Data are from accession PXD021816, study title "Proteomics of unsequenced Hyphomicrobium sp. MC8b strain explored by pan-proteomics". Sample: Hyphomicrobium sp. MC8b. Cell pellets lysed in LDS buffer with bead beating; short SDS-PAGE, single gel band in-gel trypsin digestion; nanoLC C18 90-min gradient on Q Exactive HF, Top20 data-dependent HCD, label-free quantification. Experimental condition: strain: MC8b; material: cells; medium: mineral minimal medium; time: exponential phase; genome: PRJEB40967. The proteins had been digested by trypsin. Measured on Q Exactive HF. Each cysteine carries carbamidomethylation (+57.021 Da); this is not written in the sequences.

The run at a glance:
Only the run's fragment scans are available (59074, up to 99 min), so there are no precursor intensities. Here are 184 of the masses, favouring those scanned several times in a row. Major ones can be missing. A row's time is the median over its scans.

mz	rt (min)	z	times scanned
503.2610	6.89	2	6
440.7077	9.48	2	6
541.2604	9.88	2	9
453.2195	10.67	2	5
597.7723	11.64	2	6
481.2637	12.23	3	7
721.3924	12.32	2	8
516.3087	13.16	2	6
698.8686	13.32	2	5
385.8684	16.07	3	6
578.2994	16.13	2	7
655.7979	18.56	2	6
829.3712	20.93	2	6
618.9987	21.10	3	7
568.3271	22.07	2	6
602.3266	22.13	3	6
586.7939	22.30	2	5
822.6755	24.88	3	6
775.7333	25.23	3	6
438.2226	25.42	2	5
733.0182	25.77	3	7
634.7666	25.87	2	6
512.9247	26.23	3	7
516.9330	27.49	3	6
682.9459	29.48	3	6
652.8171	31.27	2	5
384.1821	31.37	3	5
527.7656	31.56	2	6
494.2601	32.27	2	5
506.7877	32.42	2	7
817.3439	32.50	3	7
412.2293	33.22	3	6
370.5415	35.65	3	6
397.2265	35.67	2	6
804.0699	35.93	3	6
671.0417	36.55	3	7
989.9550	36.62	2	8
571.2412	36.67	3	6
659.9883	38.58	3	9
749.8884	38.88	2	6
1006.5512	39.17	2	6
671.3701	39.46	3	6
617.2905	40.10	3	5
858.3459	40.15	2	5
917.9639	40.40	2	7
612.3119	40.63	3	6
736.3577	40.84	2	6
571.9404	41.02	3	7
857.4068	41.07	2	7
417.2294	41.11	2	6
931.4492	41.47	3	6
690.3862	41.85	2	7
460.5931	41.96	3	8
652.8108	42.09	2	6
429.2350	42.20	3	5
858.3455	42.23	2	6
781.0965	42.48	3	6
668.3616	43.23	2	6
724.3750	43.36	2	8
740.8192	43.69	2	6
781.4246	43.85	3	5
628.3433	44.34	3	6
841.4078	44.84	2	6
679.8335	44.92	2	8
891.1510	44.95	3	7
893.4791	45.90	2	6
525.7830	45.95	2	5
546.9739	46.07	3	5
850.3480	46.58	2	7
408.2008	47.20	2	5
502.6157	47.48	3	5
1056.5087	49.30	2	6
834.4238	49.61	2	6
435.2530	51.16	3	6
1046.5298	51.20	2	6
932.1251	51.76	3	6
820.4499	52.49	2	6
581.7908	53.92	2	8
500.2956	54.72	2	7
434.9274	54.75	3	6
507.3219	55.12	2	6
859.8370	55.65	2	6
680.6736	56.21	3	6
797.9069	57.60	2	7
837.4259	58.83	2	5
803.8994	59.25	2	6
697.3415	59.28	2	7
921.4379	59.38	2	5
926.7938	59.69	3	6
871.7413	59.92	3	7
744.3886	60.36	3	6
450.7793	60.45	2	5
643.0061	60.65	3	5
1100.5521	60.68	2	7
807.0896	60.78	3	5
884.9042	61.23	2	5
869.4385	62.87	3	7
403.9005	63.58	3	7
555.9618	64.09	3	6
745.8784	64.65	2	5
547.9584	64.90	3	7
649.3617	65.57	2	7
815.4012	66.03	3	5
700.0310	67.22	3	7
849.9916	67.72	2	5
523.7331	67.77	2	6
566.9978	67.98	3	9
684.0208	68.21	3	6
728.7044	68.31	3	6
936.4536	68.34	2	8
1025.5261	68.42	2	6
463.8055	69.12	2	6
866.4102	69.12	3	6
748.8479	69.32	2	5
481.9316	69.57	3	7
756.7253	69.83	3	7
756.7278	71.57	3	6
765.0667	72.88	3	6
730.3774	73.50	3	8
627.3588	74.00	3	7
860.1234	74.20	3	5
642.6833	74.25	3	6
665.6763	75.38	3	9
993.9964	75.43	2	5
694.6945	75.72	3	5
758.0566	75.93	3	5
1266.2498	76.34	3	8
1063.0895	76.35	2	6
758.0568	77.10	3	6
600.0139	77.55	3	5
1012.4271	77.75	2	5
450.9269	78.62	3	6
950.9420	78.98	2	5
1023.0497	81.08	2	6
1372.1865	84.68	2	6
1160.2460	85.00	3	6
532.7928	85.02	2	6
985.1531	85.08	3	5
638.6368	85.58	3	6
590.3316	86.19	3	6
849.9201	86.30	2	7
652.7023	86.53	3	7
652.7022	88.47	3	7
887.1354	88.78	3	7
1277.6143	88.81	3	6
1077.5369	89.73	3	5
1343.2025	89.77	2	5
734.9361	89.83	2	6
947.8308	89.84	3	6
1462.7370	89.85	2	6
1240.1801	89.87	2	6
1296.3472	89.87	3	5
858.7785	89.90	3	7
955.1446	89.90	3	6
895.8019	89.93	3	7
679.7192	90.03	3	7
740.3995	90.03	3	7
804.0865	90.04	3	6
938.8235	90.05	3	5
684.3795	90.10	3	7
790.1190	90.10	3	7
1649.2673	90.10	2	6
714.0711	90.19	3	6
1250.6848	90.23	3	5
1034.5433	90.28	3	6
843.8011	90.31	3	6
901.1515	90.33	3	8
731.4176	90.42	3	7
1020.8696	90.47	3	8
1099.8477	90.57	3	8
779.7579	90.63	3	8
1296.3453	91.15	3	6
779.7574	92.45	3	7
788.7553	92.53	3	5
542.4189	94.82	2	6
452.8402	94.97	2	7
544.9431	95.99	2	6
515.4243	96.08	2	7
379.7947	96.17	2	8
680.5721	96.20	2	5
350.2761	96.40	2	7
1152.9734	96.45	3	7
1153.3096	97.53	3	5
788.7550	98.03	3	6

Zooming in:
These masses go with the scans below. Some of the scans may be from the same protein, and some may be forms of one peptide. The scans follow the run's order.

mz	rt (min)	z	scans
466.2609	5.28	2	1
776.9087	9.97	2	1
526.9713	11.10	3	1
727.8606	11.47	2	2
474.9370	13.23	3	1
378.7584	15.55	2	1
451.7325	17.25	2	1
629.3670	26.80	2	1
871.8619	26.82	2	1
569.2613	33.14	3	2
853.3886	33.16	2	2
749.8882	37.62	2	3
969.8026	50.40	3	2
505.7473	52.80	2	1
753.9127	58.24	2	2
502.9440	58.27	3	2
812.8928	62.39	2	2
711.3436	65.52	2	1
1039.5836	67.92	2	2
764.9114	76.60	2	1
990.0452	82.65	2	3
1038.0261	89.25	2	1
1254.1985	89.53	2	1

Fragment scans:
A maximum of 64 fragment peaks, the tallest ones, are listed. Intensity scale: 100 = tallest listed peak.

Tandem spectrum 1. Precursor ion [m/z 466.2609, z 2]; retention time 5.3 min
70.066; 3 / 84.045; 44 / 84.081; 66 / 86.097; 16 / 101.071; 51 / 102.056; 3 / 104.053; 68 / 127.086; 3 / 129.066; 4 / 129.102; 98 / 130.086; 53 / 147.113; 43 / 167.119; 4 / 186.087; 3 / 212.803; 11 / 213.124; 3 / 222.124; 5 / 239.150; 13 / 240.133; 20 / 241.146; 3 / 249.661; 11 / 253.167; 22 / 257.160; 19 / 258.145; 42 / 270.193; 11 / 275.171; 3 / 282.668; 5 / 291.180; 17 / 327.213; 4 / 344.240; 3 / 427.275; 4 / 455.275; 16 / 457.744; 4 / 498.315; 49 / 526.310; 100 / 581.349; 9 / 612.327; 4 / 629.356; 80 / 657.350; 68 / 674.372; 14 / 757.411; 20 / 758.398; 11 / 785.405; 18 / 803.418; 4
Proposed peptide: LRGQAMQK
Certainty: highly likely
Source protein: a variant or close relative of Malonyl CoA-acyl carrier protein transacylase (SAMN04488557_3990, A0A1I7NWB8, Hyphomicrobium facile)
Labelled peaks: 84.045 -> imm Q-NH3, 84.081 -> imm K-NH3, 86.097 -> imm L/I, 101.071 -> imm Q, 104.053 -> imm M, 129.102 -> y1-H2O, 130.086 -> y1-NH3, 147.113 -> y1, 186.087 -> int GQ, 253.167 -> b2-NH3, 257.160 -> y2-H2O, 258.145 -> y2-NH3, 270.193 -> b2, 275.171 -> y2, 327.213 -> b3, 427.275 -> a4, 455.275 -> b4, 457.744 -> p-NH3(2+), 498.315 -> a5, 526.310 -> b5, 629.356 -> a6, 657.350 -> b6, 757.411 -> a7, 785.405 -> b7

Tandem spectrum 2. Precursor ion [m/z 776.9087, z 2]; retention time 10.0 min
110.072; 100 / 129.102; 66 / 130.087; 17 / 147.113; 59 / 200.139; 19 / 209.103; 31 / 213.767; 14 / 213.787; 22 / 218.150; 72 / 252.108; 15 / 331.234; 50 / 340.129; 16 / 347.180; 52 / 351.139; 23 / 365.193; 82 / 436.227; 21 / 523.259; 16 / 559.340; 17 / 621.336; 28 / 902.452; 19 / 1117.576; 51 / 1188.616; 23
Proposed peptide: LNHASKNNDVELAK
Certainty: almost certain
Source protein: ATP-dependent Clp protease ATP-binding subunit ClpX (clpX, A0A1I7NGC1, Hyphomicrobium facile)
Labelled peaks: 110.072 -> imm H, 129.102 -> y1-H2O, 130.087 -> y1-NH3, 147.113 -> y1, 200.139 -> a2, 209.103 -> int HA, 218.150 -> y2, 252.108 -> int NH, 331.234 -> y3, 347.180 -> b3-H2O, 365.193 -> b3, 436.227 -> b4, 523.259 -> b5, 559.340 -> y5, 902.452 -> y8, 1117.576 -> y10, 1188.616 -> y11

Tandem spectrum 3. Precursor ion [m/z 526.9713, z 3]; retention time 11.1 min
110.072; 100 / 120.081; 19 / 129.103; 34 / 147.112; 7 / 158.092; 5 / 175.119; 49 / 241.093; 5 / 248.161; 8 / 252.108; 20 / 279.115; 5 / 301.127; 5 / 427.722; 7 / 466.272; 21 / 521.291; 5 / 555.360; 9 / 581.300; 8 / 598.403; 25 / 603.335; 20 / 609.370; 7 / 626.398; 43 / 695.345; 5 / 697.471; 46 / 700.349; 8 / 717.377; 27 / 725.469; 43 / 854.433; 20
Proposed peptide: RVLSVAVHNHYKR
Certainty: almost certain
Source protein: ATP-dependent Clp protease ATP-binding subunit ClpX (clpX, A0A1I7NGC1, Hyphomicrobium facile)
Labelled peaks: 110.072 -> imm H, 120.081 -> b2-NH3(2+), 158.092 -> y1-NH3, 175.119 -> y1, 252.108 -> int HN, 301.127 -> int HY, 427.722 -> y6(2+), 466.272 -> y3, 521.291 -> p-NH3(3+), 555.360 -> b5, 598.403 -> a6, 603.335 -> y4, 609.370 -> b6-NH3, 626.398 -> b6, 697.471 -> a7, 700.349 -> y5-NH3, 717.377 -> y5, 725.469 -> b7, 854.433 -> y6

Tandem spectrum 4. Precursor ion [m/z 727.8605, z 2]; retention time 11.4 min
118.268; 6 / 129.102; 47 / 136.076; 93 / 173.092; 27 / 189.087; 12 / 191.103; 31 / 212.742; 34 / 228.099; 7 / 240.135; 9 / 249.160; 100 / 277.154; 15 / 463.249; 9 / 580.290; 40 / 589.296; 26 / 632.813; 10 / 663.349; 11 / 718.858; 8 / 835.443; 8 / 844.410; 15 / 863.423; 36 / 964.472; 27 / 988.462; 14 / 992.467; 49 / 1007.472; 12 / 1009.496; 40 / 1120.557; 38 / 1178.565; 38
Proposed peptide: no confident match

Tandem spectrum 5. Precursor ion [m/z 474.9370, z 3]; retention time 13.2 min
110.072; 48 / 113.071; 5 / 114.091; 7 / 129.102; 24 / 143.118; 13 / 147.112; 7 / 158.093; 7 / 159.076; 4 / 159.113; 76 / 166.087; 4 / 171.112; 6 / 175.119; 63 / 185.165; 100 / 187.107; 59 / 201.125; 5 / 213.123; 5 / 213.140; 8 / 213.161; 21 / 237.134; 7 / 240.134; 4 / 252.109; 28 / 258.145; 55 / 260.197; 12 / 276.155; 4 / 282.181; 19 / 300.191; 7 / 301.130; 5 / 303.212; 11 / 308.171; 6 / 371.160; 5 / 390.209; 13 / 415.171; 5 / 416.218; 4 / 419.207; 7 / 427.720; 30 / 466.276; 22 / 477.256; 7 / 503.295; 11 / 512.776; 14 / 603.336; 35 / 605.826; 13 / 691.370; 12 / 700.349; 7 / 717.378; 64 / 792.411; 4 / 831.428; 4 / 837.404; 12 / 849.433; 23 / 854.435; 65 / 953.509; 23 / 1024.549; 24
Against scan 3, the neutral mass is about 156.10 Da lighter. Recurring here: that scan's y1, y3, y4, y5, y6 and y6(2+).
Proposed peptide: VLSVAVHNHYKR
Certainty: almost certain
Source protein: ATP-dependent Clp protease ATP-binding subunit ClpX (clpX, A0A1I7NGC1, Hyphomicrobium facile)
Labelled peaks: 110.072 -> imm H, 143.118 -> int VA-CO, 158.093 -> y1-NH3, 159.113 -> int SV-CO, 171.112 -> int VA, 175.119 -> y1, 185.165 -> a2, 187.107 -> int SV, 201.125 -> int LS, 213.161 -> b2, 237.134 -> int VH, 240.134 -> int SVA-H2O, 252.109 -> int HN, 258.145 -> int SVA, 282.181 -> b3-H2O, 300.191 -> b3, 301.130 -> int HY, 303.212 -> y2, 308.171 -> int AVH, 415.171 -> int NHY, 419.207 -> y6-NH3(2+), 427.720 -> y6(2+), 466.276 -> y3, 477.256 -> y7(2+), 512.776 -> y8(2+), 603.336 -> y4, 605.826 -> y10(2+), 700.349 -> y5-NH3, 717.378 -> y5, 837.404 -> y6-NH3, 854.435 -> y6, 953.509 -> y7, 1024.549 -> y8

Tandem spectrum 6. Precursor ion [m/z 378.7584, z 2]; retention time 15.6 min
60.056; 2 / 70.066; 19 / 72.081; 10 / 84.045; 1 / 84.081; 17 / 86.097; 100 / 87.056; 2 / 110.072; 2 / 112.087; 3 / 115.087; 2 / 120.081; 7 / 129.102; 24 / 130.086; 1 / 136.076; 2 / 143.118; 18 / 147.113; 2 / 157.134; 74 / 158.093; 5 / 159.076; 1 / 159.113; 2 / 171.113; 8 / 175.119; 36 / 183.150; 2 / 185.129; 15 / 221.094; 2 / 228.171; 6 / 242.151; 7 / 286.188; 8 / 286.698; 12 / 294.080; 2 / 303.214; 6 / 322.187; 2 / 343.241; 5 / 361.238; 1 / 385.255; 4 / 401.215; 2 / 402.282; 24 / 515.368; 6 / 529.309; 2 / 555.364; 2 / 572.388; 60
Proposed peptide: LAGLVKR
Certainty: more likely than not
Alternatives: ALGVIKR - less likely
Source protein: Malonyl CoA-acyl carrier protein transacylase (SAMN04488557_3990, A0A1I7NWB8, Hyphomicrobium facile), if the peptide is right
Labelled peaks under the best match: 72.081 -> imm V, 84.081 -> imm K-NH3, 86.097 -> imm L/I, 112.087 -> imm R-NH3, 143.118 -> int GL-CO, 157.134 -> a2, 158.093 -> y1-NH3, 171.113 -> int GL, 175.119 -> y1, 185.129 -> b2, 228.171 -> int VK, 242.151 -> b3, 286.188 -> y2-NH3, 286.698 -> y5(2+), 303.214 -> y2, 385.255 -> y3-NH3, 402.282 -> y3, 515.368 -> y4, 555.364 -> y5-NH3, 572.388 -> y5

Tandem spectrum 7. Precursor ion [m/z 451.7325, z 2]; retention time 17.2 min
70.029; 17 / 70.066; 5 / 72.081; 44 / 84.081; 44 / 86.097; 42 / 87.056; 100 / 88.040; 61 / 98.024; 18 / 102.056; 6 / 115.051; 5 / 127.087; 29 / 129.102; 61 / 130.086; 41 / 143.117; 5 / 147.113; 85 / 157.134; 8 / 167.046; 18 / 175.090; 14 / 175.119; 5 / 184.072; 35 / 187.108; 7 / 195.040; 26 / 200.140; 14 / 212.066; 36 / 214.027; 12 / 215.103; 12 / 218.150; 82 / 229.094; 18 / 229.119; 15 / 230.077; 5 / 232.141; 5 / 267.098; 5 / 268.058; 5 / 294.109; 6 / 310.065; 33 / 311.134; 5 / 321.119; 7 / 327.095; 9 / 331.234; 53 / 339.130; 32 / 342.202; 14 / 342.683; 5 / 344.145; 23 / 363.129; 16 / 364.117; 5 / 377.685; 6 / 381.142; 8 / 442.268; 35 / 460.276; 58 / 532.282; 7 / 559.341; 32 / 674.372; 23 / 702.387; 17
Relative to scan 2, the neutral mass is about 650.35 Da lighter. Shared peaks include scan 2's y1, y2, y3 and y5.
Proposed peptide: NNDVELAK
Certainty: almost certain
Source protein: ATP-dependent Clp protease ATP-binding subunit ClpX (clpX, A0A1I7NGC1, Hyphomicrobium facile)
Labelled peaks: 72.081 -> imm V, 84.081 -> imm K-NH3, 86.097 -> imm L/I, 87.056 -> a1, 88.040 -> imm D, 102.056 -> imm E, 129.102 -> y1-H2O, 130.086 -> y1-NH3, 147.113 -> y1, 187.108 -> int DV-CO, 200.140 -> y2-H2O, 212.066 -> b2-NH3, 215.103 -> int DV, 218.150 -> y2, 229.094 -> b2, 229.119 -> int VE, 230.077 -> int ND, 327.095 -> b3-NH3, 331.234 -> y3, 342.202 -> int VEL, 344.145 -> int DVE, 442.268 -> y4-H2O, 460.276 -> y4, 559.341 -> y5, 674.372 -> y6

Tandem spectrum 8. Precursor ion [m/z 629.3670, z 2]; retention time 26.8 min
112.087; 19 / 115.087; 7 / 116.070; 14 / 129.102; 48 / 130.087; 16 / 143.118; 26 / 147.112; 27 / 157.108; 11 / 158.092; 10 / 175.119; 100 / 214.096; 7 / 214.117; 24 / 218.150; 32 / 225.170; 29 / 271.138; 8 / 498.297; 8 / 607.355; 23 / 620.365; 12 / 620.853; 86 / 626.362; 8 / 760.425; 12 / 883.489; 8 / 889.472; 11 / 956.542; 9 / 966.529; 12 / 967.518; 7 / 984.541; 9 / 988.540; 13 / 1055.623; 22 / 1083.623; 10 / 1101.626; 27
Proposed peptide: RLVEQVTGTVR
Certainty: almost certain
Source protein: Malonyl CoA-acyl carrier protein transacylase (SAMN04488557_3990, A0A1I7NWB8, Hyphomicrobium facile)
Labelled peaks: 112.087 -> imm R-NH3, 157.108 -> y1-H2O, 158.092 -> y1-NH3, 175.119 -> y1, 498.297 -> b4, 620.365 -> p-H2O(2+), 620.853 -> p-NH3(2+), 626.362 -> b5, 760.425 -> y7, 883.489 -> b8, 889.472 -> y8, 966.529 -> b9-H2O, 967.518 -> b9-NH3, 984.541 -> b9, 988.540 -> y9, 1055.623 -> a10, 1083.623 -> b10, 1101.626 -> y10

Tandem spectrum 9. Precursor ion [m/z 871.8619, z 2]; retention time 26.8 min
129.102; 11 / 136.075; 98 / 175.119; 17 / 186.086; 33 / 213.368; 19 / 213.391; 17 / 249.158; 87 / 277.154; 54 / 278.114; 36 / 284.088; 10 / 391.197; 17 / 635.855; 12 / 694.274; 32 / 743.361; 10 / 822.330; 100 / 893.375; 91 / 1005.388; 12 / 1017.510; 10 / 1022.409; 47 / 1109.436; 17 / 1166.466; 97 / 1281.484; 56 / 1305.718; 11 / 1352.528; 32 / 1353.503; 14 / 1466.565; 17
Proposed peptide: IYNADGSEAGACGNGMR
Certainty: almost certain
Source protein: Diaminopimelate epimerase (dapF, A0A1I7NSY2, Hyphomicrobium facile)
Labelled peaks: 136.075 -> imm Y, 175.119 -> y1, 186.086 -> int NA, 249.158 -> a2, 277.154 -> b2, 278.114 -> int YN, 391.197 -> b3, 694.274 -> y6, 822.330 -> y8, 893.375 -> y9, 1005.388 -> y10-NH3, 1022.409 -> y10, 1109.436 -> y11, 1166.466 -> y12, 1281.484 -> y13, 1352.528 -> y14, 1466.565 -> y15

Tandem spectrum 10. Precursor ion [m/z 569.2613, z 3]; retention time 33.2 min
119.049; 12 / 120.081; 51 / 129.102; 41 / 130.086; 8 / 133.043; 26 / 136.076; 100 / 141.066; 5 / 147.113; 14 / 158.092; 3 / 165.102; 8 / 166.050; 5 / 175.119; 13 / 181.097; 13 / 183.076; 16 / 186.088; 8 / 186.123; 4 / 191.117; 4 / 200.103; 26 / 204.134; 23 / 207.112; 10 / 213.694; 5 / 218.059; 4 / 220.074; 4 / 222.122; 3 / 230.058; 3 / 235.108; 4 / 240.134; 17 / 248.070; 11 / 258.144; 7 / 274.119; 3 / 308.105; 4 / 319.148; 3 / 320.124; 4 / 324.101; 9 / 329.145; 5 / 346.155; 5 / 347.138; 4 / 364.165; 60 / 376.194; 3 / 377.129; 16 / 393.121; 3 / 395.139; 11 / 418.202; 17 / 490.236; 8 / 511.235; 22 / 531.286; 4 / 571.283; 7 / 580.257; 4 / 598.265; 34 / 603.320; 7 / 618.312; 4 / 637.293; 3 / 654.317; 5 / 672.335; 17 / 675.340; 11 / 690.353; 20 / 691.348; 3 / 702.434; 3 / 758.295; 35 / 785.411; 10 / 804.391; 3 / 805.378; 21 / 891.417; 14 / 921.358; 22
Proposed peptide: AQEKNTLYCSFCGK
Certainty: almost certain
Source protein: ATP-dependent Clp protease ATP-binding subunit ClpX (clpX, A0A1I7NGC1, Hyphomicrobium facile)
Labelled peaks: 120.081 -> imm F, 129.102 -> y1-H2O, 130.086 -> y1-NH3, 133.043 -> imm C(cam), 136.076 -> imm Y, 147.113 -> y1, 183.076 -> b2-NH3, 186.123 -> y2-H2O, 200.103 -> b2, 204.134 -> y2, 207.112 -> int SF-CO, 218.059 -> int CG, 220.074 -> int CS-CO, 230.058 -> int CS-H2O, 235.108 -> int SF, 240.134 -> int EK-H2O, 248.070 -> int CS, 258.144 -> int EK, 308.105 -> int FC, 324.101 -> int YC, 329.145 -> b3, 346.155 -> y3-H2O, 347.138 -> y3-NH3, 364.165 -> y3, 377.129 -> int CSF-H2O, 395.139 -> int CSF, 511.235 -> y4, 571.283 -> b5, 580.257 -> y5-H2O, 598.265 -> y5, 654.317 -> b6-H2O, 672.335 -> b6, 758.295 -> y6, 785.411 -> b7, 921.358 -> y7

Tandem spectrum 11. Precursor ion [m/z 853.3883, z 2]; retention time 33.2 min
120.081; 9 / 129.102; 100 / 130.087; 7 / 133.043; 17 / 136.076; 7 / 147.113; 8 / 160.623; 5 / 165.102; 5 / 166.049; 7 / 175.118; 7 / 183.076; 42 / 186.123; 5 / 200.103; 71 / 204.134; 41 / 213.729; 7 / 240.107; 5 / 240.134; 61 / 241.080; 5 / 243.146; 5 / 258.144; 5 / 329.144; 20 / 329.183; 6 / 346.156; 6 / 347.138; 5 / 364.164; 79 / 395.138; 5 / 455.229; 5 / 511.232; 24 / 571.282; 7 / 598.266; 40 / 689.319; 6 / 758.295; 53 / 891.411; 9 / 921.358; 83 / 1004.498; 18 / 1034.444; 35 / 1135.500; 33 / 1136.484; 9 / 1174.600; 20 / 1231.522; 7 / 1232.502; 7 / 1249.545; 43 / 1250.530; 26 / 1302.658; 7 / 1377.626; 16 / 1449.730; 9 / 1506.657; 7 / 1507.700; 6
The same neutral mass as scan 10, in a different charge state and at about the same time. Recurring here: scan 10's b5, y1, y2, y3, y4, y5, y6 and y7.
Proposed peptide: AQEKNTLYCSFCGK
Certainty: almost certain
Source protein: ATP-dependent Clp protease ATP-binding subunit ClpX (clpX, A0A1I7NGC1, Hyphomicrobium facile)
Labelled peaks: 120.081 -> imm F, 129.102 -> y1-H2O, 130.087 -> y1-NH3, 133.043 -> imm C(cam), 136.076 -> imm Y, 147.113 -> y1, 183.076 -> b2-NH3, 186.123 -> y2-H2O, 200.103 -> b2, 204.134 -> y2, 240.134 -> int EK-H2O, 243.146 -> int KN, 258.144 -> int EK, 329.144 -> b3, 329.183 -> int NTL, 346.156 -> y3-H2O, 347.138 -> y3-NH3, 364.164 -> y3, 395.138 -> int CSF, 511.232 -> y4, 571.282 -> b5, 598.266 -> y5, 689.319 -> y11(2+), 758.295 -> y6, 921.358 -> y7, 1034.444 -> y8, 1135.500 -> y9, 1231.522 -> y10-H2O, 1232.502 -> y10-NH3, 1377.626 -> y11, 1506.657 -> y12

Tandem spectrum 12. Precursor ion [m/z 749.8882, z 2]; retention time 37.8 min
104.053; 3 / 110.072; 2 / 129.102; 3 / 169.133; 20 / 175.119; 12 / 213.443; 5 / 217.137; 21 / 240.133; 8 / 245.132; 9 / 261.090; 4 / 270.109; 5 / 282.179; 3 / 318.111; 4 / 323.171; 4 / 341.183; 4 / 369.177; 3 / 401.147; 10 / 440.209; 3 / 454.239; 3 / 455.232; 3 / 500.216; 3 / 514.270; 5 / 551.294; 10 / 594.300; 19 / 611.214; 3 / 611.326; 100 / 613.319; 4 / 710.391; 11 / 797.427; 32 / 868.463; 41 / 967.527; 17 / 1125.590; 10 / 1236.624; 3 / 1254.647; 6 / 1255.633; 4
Proposed peptide: IMEGTVASVPPQGGR
Certainty: almost certain
Source protein: ATP-dependent Clp protease ATP-binding subunit ClpX (clpX, A0A1I7NGC1, Hyphomicrobium facile)
Labelled peaks: 104.053 -> imm M, 175.119 -> y1, 217.137 -> a2, 245.132 -> b2, 261.090 -> int ME, 318.111 -> int MEG, 323.171 -> int PPQ, 514.270 -> y5, 594.300 -> y6-NH3, 611.326 -> y6, 710.391 -> y7, 797.427 -> y8, 868.463 -> y9, 967.527 -> y10, 1125.590 -> y12, 1236.624 -> y13-H2O, 1254.647 -> y13

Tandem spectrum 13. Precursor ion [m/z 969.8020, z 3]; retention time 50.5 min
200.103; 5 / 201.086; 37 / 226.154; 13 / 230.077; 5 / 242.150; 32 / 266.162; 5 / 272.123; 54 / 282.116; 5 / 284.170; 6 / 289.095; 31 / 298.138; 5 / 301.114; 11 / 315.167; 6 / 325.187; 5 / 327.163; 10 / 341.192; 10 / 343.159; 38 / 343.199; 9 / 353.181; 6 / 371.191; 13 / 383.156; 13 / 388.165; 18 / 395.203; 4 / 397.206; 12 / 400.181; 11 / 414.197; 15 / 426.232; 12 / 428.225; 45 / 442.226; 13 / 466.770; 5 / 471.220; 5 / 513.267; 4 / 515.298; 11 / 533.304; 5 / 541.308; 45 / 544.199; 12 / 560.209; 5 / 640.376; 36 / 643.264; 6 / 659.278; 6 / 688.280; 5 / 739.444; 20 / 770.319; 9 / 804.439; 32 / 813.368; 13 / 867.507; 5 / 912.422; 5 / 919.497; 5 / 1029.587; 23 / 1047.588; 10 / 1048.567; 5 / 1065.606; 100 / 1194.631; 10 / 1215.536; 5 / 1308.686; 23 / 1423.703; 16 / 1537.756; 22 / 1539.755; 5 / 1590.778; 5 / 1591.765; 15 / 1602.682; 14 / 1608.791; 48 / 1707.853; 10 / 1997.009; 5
Proposed peptide: VAAEAAQGDVCQVANDNEPTQVVLSGHK
Certainty: almost certain
Source protein: Malonyl CoA-acyl carrier protein transacylase (SAMN04488557_3990, A0A1I7NWB8, Hyphomicrobium facile)
Labelled peaks: 200.103 -> int AQ, 201.086 -> int AE, 230.077 -> int ND, 242.150 -> b3, 266.162 -> y2-H2O, 272.123 -> int AAE, 284.170 -> y2, 289.095 -> int CQ, 301.114 -> int QGD, 327.163 -> int PTQ, 341.192 -> y3, 343.159 -> int AAEA, 343.199 -> a4, 353.181 -> b4-H2O, 371.191 -> b4, 388.165 -> int VCQ, 395.203 -> int LSGH, 400.181 -> int EAAQ, 426.232 -> int PTQV, 428.225 -> y4, 442.226 -> b5, 513.267 -> b6, 533.304 -> y10(2+), 541.308 -> y5, 640.376 -> y6, 739.444 -> y7, 813.368 -> b9, 867.507 -> y8, 1047.588 -> y10-H2O, 1048.567 -> y10-NH3, 1065.606 -> y10, 1194.631 -> y11, 1308.686 -> y12, 1423.703 -> y13, 1537.756 -> y14, 1590.778 -> y15-H2O, 1591.765 -> y15-NH3, 1608.791 -> y15, 1707.853 -> y16

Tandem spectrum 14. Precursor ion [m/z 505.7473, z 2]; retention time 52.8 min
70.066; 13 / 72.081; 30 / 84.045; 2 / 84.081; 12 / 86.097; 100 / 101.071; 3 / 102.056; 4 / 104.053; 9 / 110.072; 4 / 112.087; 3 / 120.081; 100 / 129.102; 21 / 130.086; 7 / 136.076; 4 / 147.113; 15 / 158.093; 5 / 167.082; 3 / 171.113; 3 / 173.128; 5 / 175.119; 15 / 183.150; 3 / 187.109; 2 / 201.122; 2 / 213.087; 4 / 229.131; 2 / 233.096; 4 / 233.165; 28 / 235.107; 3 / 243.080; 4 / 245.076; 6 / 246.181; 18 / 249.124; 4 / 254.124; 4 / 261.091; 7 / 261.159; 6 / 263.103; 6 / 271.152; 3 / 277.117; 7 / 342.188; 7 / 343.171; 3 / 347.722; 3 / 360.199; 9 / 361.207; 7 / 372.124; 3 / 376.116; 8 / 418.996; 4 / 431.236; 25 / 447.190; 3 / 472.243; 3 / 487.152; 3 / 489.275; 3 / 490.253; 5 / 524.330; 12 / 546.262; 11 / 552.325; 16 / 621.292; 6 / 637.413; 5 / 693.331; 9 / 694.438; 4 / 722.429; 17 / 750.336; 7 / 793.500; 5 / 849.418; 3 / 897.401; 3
Proposed peptide: LFEMEDVK
Certainty: almost certain
Source protein: ATP-dependent Clp protease ATP-binding subunit ClpX (clpX, A0A1I7NGC1, Hyphomicrobium facile)
Labelled peaks: 72.081 -> imm V, 84.045 -> imm E-H2O, 84.081 -> imm K-NH3, 86.097 -> imm L/I, 102.056 -> imm E, 104.053 -> imm M, 120.081 -> imm F, 129.102 -> y1-H2O, 130.086 -> y1-NH3, 147.113 -> y1, 233.096 -> int EM-CO, 233.165 -> a2, 243.080 -> int EM-H2O, 245.076 -> int ED, 246.181 -> y2, 249.124 -> int FE-CO, 261.091 -> int EM, 261.159 -> b2, 277.117 -> int FE, 361.207 -> y3, 376.116 -> int MED, 472.243 -> y4-H2O, 490.253 -> y4, 621.292 -> y5, 750.336 -> y6, 897.401 -> y7

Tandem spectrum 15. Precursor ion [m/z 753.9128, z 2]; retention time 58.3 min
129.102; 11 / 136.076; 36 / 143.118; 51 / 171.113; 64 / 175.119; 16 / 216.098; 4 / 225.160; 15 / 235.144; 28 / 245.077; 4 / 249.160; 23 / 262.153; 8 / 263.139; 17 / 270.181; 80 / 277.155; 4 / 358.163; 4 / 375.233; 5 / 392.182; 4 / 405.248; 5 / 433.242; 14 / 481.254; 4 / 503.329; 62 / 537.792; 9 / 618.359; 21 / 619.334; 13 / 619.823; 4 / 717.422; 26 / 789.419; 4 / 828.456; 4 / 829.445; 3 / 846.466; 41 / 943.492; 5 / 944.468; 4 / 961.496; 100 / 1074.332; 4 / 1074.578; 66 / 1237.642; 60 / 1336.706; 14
Proposed peptide: GIVYIDEVDKISR
Certainty: almost certain
Source protein: ATP-dependent Clp protease ATP-binding subunit ClpX (clpX, A0A1I7NGC1, Hyphomicrobium facile)
Labelled peaks: 136.076 -> imm Y, 143.118 -> a2, 171.113 -> b2, 175.119 -> y1, 235.144 -> int VY-CO, 245.077 -> int DE, 249.160 -> int YI-CO, 262.153 -> y2, 263.139 -> int VY, 270.181 -> b3, 277.155 -> int YI, 358.163 -> int IDE, 375.233 -> y3, 392.182 -> int YID, 405.248 -> a4, 433.242 -> b4, 481.254 -> y8(2+), 503.329 -> y4, 537.792 -> y9(2+), 618.359 -> y5, 717.422 -> y6, 828.456 -> y7-H2O, 829.445 -> y7-NH3, 846.466 -> y7, 943.492 -> y8-H2O, 944.468 -> y8-NH3, 961.496 -> y8, 1074.578 -> y9, 1237.642 -> y10, 1336.706 -> y11

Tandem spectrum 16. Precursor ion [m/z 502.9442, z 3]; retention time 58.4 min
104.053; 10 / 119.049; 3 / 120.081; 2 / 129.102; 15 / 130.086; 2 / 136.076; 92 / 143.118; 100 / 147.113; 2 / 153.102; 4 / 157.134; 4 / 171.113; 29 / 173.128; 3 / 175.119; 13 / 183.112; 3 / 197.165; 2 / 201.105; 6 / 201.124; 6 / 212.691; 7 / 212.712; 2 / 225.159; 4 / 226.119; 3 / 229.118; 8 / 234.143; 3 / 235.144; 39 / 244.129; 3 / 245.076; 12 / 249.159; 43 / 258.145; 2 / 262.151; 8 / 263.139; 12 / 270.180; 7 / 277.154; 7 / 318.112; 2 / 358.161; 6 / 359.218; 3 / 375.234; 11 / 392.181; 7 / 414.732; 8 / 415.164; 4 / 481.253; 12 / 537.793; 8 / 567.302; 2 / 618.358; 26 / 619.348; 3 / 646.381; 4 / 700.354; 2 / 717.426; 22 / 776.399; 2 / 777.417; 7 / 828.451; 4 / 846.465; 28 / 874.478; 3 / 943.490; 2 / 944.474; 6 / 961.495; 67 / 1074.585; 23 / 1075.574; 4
Same neutral mass as scan 15, in a different charge state and at about the same time. The peaks in common include that scan's y3, y5, y6, y7, y8, y8(2+), y9 and y9(2+).
Proposed peptide: GIVYIDEVDKISR
Certainty: almost certain
Source protein: ATP-dependent Clp protease ATP-binding subunit ClpX (clpX, A0A1I7NGC1, Hyphomicrobium facile)
Labelled peaks: 136.076 -> imm Y, 143.118 -> a2, 153.102 -> b2-H2O, 171.113 -> b2, 173.128 -> int IS-CO, 175.119 -> y1, 183.112 -> int IS-H2O, 201.124 -> int IS, 229.118 -> int ID, 235.144 -> int VY-CO, 244.129 -> int DK, 245.076 -> int DE, 249.159 -> int YI-CO, 262.151 -> y2, 263.139 -> int VY, 270.180 -> b3, 277.154 -> int YI, 358.161 -> int IDE, 359.218 -> y6(2+), 375.234 -> y3, 392.181 -> int YID, 414.732 -> y7-H2O(2+), 481.253 -> y8(2+), 537.793 -> y9(2+), 618.358 -> y5, 717.426 -> y6, 828.451 -> y7-H2O, 846.465 -> y7, 943.490 -> y8-H2O, 944.474 -> y8-NH3, 961.495 -> y8, 1074.585 -> y9

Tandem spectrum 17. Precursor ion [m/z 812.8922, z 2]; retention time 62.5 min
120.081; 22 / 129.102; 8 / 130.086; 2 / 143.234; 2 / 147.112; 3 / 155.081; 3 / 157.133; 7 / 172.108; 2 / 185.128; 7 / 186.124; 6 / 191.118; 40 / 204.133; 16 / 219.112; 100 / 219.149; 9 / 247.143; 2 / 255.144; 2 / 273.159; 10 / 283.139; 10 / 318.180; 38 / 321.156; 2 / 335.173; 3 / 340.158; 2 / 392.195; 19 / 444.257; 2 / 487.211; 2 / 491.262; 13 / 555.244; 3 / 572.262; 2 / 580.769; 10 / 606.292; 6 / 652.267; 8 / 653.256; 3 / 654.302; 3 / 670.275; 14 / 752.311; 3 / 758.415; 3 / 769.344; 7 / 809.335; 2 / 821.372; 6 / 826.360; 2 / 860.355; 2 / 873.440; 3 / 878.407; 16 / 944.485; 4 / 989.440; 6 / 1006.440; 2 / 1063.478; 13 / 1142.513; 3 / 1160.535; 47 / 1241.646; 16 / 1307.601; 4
Proposed peptide: AFVFPGQGSQDVGMGK
Certainty: almost certain
Source protein: Malonyl CoA-acyl carrier protein transacylase (SAMN04488557_3990, A0A1I7NWB8, Hyphomicrobium facile)
Labelled peaks: 120.081 -> imm F, 129.102 -> y1-H2O, 130.086 -> y1-NH3, 147.112 -> y1, 155.081 -> int PG, 186.124 -> y2-H2O, 191.118 -> a2, 204.133 -> y2, 219.112 -> b2, 219.149 -> int FV-CO, 247.143 -> int FV, 283.139 -> int PGQ, 318.180 -> b3, 335.173 -> y3, 340.158 -> int PGQG, 392.195 -> y4, 491.262 -> y5, 572.262 -> y12-NH3(2+), 580.769 -> y12(2+), 606.292 -> y6, 654.302 -> y13(2+), 821.372 -> y8, 878.407 -> y9, 989.440 -> y10-NH3, 1063.478 -> y11, 1142.513 -> y12-H2O, 1160.535 -> y12, 1307.601 -> y13

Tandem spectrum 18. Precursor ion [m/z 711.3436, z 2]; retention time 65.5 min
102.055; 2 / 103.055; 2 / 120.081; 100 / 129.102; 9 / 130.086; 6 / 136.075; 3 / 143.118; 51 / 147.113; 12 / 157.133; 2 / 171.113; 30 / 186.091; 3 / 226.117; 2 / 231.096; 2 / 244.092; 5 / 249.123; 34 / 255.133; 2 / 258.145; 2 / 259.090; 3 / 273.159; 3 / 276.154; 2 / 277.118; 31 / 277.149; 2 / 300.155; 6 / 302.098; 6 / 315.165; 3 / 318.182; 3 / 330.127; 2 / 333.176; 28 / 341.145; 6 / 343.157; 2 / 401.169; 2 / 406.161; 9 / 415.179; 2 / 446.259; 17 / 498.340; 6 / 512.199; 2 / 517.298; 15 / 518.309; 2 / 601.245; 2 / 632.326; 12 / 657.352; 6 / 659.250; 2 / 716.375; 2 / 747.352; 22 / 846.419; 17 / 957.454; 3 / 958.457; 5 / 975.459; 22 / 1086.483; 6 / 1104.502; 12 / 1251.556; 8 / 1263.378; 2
Proposed peptide: AVFEEVDDALGEK
Certainty: almost certain
Source protein: Malonyl CoA-acyl carrier protein transacylase (SAMN04488557_3990, A0A1I7NWB8, Hyphomicrobium facile)
Labelled peaks: 102.055 -> imm E, 120.081 -> imm F, 129.102 -> y1-H2O, 130.086 -> y1-NH3, 143.118 -> a2, 147.113 -> y1, 171.113 -> b2, 231.096 -> int EE-CO, 249.123 -> int FE-CO, 258.145 -> y2-H2O, 259.090 -> int EE, 276.154 -> y2, 277.118 -> int FE, 300.155 -> int DAL, 302.098 -> int DDA, 315.165 -> y3-H2O, 318.182 -> b3, 330.127 -> int VDD, 333.176 -> y3, 401.169 -> int VDDA, 406.161 -> int FEE, 415.179 -> int DDAL, 446.259 -> y4, 517.298 -> y5, 632.326 -> y6, 747.352 -> y7, 846.419 -> y8, 957.454 -> y9-H2O, 975.459 -> y9, 1086.483 -> y10-H2O, 1104.502 -> y10

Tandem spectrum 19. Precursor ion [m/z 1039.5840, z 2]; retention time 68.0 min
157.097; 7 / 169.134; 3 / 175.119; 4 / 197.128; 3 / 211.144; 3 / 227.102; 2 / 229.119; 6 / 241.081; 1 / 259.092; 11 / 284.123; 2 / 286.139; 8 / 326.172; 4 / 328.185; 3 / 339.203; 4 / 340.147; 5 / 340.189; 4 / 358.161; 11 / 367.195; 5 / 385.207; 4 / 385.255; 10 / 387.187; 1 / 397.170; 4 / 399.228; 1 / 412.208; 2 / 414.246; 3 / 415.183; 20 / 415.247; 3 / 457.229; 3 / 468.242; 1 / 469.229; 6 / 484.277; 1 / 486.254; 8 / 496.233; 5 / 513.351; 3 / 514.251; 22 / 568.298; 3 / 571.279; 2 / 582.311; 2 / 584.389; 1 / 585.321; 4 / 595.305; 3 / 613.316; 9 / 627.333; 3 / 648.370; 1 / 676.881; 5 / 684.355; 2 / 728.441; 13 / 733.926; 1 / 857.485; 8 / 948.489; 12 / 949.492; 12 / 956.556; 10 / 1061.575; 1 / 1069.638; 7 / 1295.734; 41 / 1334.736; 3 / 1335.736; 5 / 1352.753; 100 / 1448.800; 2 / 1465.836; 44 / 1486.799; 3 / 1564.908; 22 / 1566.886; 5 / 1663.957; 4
Proposed peptide: GVEEVVIGPE(+14.02)VVEGSAKPLR
Certainty: about even
Source protein: ATP-dependent Clp protease ATP-binding subunit ClpX (clpX, A0A1I7NGC1, Hyphomicrobium facile), if the peptide is right
Labelled peaks: 157.097 -> b2, 175.119 -> y1, 211.144 -> int PL, 229.119 -> int VE, 241.081 -> int EE-H2O, 259.092 -> int EE, 286.139 -> b3, 328.185 -> int EVV, 340.189 -> int PE(+14.02)V, 358.161 -> int VEE, 385.207 -> int VVEG, 385.255 -> y3, 387.187 -> a4, 397.170 -> b4-H2O, 415.183 -> b4, 457.229 -> int VEEV, 486.254 -> a5, 513.351 -> y4, 514.251 -> b5, 568.298 -> int PE(+14.02)VVE, 584.389 -> y5, 585.321 -> a6, 595.305 -> b6-H2O, 613.316 -> b6, 648.370 -> y12(2+), 676.881 -> y13(2+), 728.441 -> y7, 857.485 -> y8, 956.556 -> y9, 1295.734 -> y12, 1334.736 -> y13-H2O, 1335.736 -> y13-NH3, 1352.753 -> y13, 1448.800 -> y14-NH3, 1465.836 -> y14, 1564.908 -> y15

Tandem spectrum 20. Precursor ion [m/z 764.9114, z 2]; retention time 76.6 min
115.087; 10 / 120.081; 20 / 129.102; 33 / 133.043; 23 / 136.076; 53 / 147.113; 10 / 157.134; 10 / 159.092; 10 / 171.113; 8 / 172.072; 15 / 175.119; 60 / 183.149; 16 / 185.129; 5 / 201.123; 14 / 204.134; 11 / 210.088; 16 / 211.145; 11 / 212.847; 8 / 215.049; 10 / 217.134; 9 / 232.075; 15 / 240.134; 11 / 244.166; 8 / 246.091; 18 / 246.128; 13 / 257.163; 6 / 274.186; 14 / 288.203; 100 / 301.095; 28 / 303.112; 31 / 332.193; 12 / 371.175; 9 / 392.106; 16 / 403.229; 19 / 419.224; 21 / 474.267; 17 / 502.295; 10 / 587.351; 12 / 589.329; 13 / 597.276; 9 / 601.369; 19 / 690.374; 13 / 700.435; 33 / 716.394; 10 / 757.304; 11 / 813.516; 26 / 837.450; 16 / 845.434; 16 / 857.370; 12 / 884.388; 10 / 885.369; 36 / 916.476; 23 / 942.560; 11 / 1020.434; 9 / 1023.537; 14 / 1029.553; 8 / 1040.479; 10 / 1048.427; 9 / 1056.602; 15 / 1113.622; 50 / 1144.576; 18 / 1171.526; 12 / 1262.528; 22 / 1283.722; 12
Proposed peptide: MNGLGNEIVVVDLR
Certainty: almost certain
Source protein: Diaminopimelate epimerase (dapF, A0A1I7NSY2, Hyphomicrobium facile)
Labelled peaks: 175.119 -> y1, 246.091 -> b2, 288.203 -> y2, 303.112 -> b3, 403.229 -> y3, 502.295 -> y4, 601.369 -> y5, 700.435 -> y6, 813.516 -> y7, 942.560 -> y8, 1056.602 -> y9, 1113.622 -> y10, 1283.722 -> y12

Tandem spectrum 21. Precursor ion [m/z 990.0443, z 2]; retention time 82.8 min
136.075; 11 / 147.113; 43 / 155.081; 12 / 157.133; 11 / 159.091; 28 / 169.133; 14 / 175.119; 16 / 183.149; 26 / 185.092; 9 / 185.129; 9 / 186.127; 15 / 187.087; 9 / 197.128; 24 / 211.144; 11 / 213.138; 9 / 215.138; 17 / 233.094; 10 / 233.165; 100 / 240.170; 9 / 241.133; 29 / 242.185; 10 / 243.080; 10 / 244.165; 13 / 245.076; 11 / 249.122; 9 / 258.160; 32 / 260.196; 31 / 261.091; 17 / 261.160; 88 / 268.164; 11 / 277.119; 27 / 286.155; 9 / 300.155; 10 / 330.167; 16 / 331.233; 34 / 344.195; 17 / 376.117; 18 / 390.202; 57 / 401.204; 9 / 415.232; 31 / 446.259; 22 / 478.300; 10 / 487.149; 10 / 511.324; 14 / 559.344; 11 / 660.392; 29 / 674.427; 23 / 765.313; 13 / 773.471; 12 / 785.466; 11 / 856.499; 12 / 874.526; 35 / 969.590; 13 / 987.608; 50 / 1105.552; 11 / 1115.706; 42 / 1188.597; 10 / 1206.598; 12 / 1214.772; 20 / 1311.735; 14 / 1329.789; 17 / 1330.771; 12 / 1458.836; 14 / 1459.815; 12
Compared with scan 14, the neutral mass is about 968.59 Da heavier. Recurring here: scan 14's b2 and y1. Shifted by that mass: that scan's y2 to 1214.772 (y11 here), y3 to 1329.789 (y12 here), y4 to 1458.836 (y13 here).
Proposed peptide: LFEMEDVKLTITLDALK
Certainty: almost certain
Source protein: a variant or close relative of ATP-dependent Clp protease ATP-binding subunit ClpX (clpX, A0A1I7NGC1, Hyphomicrobium facile)
Labelled peaks: 147.113 -> y1, 157.133 -> int AL-CO, 185.129 -> int AL, 197.128 -> int LT-H2O, 215.138 -> int LT, 233.094 -> int EM-CO, 233.165 -> a2, 242.185 -> y2-H2O, 243.080 -> int EM-H2O, 245.076 -> int ED, 249.122 -> int FE-CO, 260.196 -> y2, 261.091 -> int EM, 261.160 -> b2, 277.119 -> int FE, 300.155 -> int LDA, 330.167 -> int TLD, 331.233 -> y3, 376.117 -> int MED, 390.202 -> b3, 401.204 -> int TLDA, 446.259 -> y4, 559.344 -> y5, 660.392 -> y6, 765.313 -> b6, 773.471 -> y7, 874.526 -> y8, 969.590 -> y9-H2O, 987.608 -> y9, 1105.552 -> b9, 1115.706 -> y10, 1188.597 -> b10-H2O, 1206.598 -> b10, 1214.772 -> y11, 1329.789 -> y12, 1458.836 -> y13

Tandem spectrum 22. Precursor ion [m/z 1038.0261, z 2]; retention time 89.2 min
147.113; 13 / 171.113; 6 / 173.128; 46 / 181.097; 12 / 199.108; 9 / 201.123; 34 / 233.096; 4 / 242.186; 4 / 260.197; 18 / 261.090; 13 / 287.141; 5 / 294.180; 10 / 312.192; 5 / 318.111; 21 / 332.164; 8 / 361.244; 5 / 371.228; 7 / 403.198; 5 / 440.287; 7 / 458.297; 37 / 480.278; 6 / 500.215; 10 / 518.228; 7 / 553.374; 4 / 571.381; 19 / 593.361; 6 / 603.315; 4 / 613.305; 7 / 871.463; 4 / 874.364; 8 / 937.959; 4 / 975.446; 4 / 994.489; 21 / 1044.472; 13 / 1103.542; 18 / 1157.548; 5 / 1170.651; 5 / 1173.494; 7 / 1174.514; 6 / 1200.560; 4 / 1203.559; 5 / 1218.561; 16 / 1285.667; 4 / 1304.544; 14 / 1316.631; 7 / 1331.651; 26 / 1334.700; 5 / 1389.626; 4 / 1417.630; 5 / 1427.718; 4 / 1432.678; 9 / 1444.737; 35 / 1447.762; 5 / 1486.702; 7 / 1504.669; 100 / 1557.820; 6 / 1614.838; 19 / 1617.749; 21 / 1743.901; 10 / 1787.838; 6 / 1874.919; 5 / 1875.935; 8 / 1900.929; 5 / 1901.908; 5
Proposed peptide: none found

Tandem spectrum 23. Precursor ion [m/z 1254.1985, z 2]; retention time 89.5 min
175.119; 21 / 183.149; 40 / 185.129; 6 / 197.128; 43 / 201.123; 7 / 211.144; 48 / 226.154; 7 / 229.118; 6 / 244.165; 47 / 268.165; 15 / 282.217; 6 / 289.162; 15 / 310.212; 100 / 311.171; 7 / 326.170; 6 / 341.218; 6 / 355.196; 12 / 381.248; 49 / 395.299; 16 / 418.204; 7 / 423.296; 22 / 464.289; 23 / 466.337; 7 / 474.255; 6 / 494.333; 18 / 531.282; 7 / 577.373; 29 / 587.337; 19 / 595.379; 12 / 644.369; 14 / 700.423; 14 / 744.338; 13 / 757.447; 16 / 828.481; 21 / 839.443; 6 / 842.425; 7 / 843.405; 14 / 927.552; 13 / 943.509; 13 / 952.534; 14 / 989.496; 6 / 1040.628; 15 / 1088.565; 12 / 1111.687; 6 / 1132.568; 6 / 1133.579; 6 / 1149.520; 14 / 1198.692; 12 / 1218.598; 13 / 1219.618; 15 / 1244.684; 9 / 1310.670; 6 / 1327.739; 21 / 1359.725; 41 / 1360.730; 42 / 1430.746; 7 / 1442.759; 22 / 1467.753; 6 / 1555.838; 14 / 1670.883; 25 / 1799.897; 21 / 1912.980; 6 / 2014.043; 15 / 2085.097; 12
Proposed peptide: unidentified

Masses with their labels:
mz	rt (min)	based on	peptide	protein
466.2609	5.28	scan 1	LRGQAMQK	a variant or close relative of Malonyl CoA-acyl carrier protein transacylase (A0A1I7NWB8)
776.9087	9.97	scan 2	LNHASKNNDVELAK	clpX
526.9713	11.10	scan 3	RVLSVAVHNHYKR	clpX
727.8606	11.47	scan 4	unlabelled	-
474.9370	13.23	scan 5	VLSVAVHNHYKR	clpX
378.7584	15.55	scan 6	LAGLVKR (uncertain)	Malonyl CoA-acyl carrier protein transacylase (A0A1I7NWB8), if the peptide is right
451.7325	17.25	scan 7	NNDVELAK	clpX
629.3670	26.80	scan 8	RLVEQVTGTVR	Malonyl CoA-acyl carrier protein transacylase (A0A1I7NWB8)
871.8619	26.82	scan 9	IYNADGSEAGACGNGMR	dapF
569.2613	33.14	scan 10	AQEKNTLYCSFCGK	clpX
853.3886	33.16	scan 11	AQEKNTLYCSFCGK	clpX
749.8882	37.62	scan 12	IMEGTVASVPPQGGR	clpX
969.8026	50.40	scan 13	VAAEAAQGDVCQVANDNEPTQVVLSGHK	Malonyl CoA-acyl carrier protein transacylase (A0A1I7NWB8)
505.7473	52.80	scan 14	LFEMEDVK	clpX
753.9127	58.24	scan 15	GIVYIDEVDKISR	clpX
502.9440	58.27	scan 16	GIVYIDEVDKISR	clpX
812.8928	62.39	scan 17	AFVFPGQGSQDVGMGK	Malonyl CoA-acyl carrier protein transacylase (A0A1I7NWB8)
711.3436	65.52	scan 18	AVFEEVDDALGEK	Malonyl CoA-acyl carrier protein transacylase (A0A1I7NWB8)
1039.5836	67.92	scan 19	GVEEVVIGPE(+14.02)VVEGSAKPLR (only a guess)	clpX, if the peptide is right
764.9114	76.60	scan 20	MNGLGNEIVVVDLR	dapF
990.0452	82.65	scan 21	LFEMEDVKLTITLDALK	a variant or close relative of clpX
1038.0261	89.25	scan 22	unlabelled	-
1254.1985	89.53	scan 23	unlabelled	-

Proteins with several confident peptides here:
- Scans 1, 8, 13, 17 and 18: 5 peptides of Malonyl CoA-acyl carrier protein transacylase (SAMN04488557_3990, A0A1I7NWB8, Hyphomicrobium facile) or of its close relatives. Scan 6 may belong here too.
- Scans 2, 3, 5, 7, 10, 11, 12, 14, 15, 16 and 21: 9 peptides of ATP-dependent Clp protease ATP-binding subunit ClpX (clpX, A0A1I7NGC1, Hyphomicrobium facile) or of its close relatives. Scan 19 may belong here too.
- Scans 9 and 20: 2 peptides of Diaminopimelate epimerase (dapF, A0A1I7NSY2, Hyphomicrobium facile). These scans cover residues 12-25 and 67-83 of its 289 residues.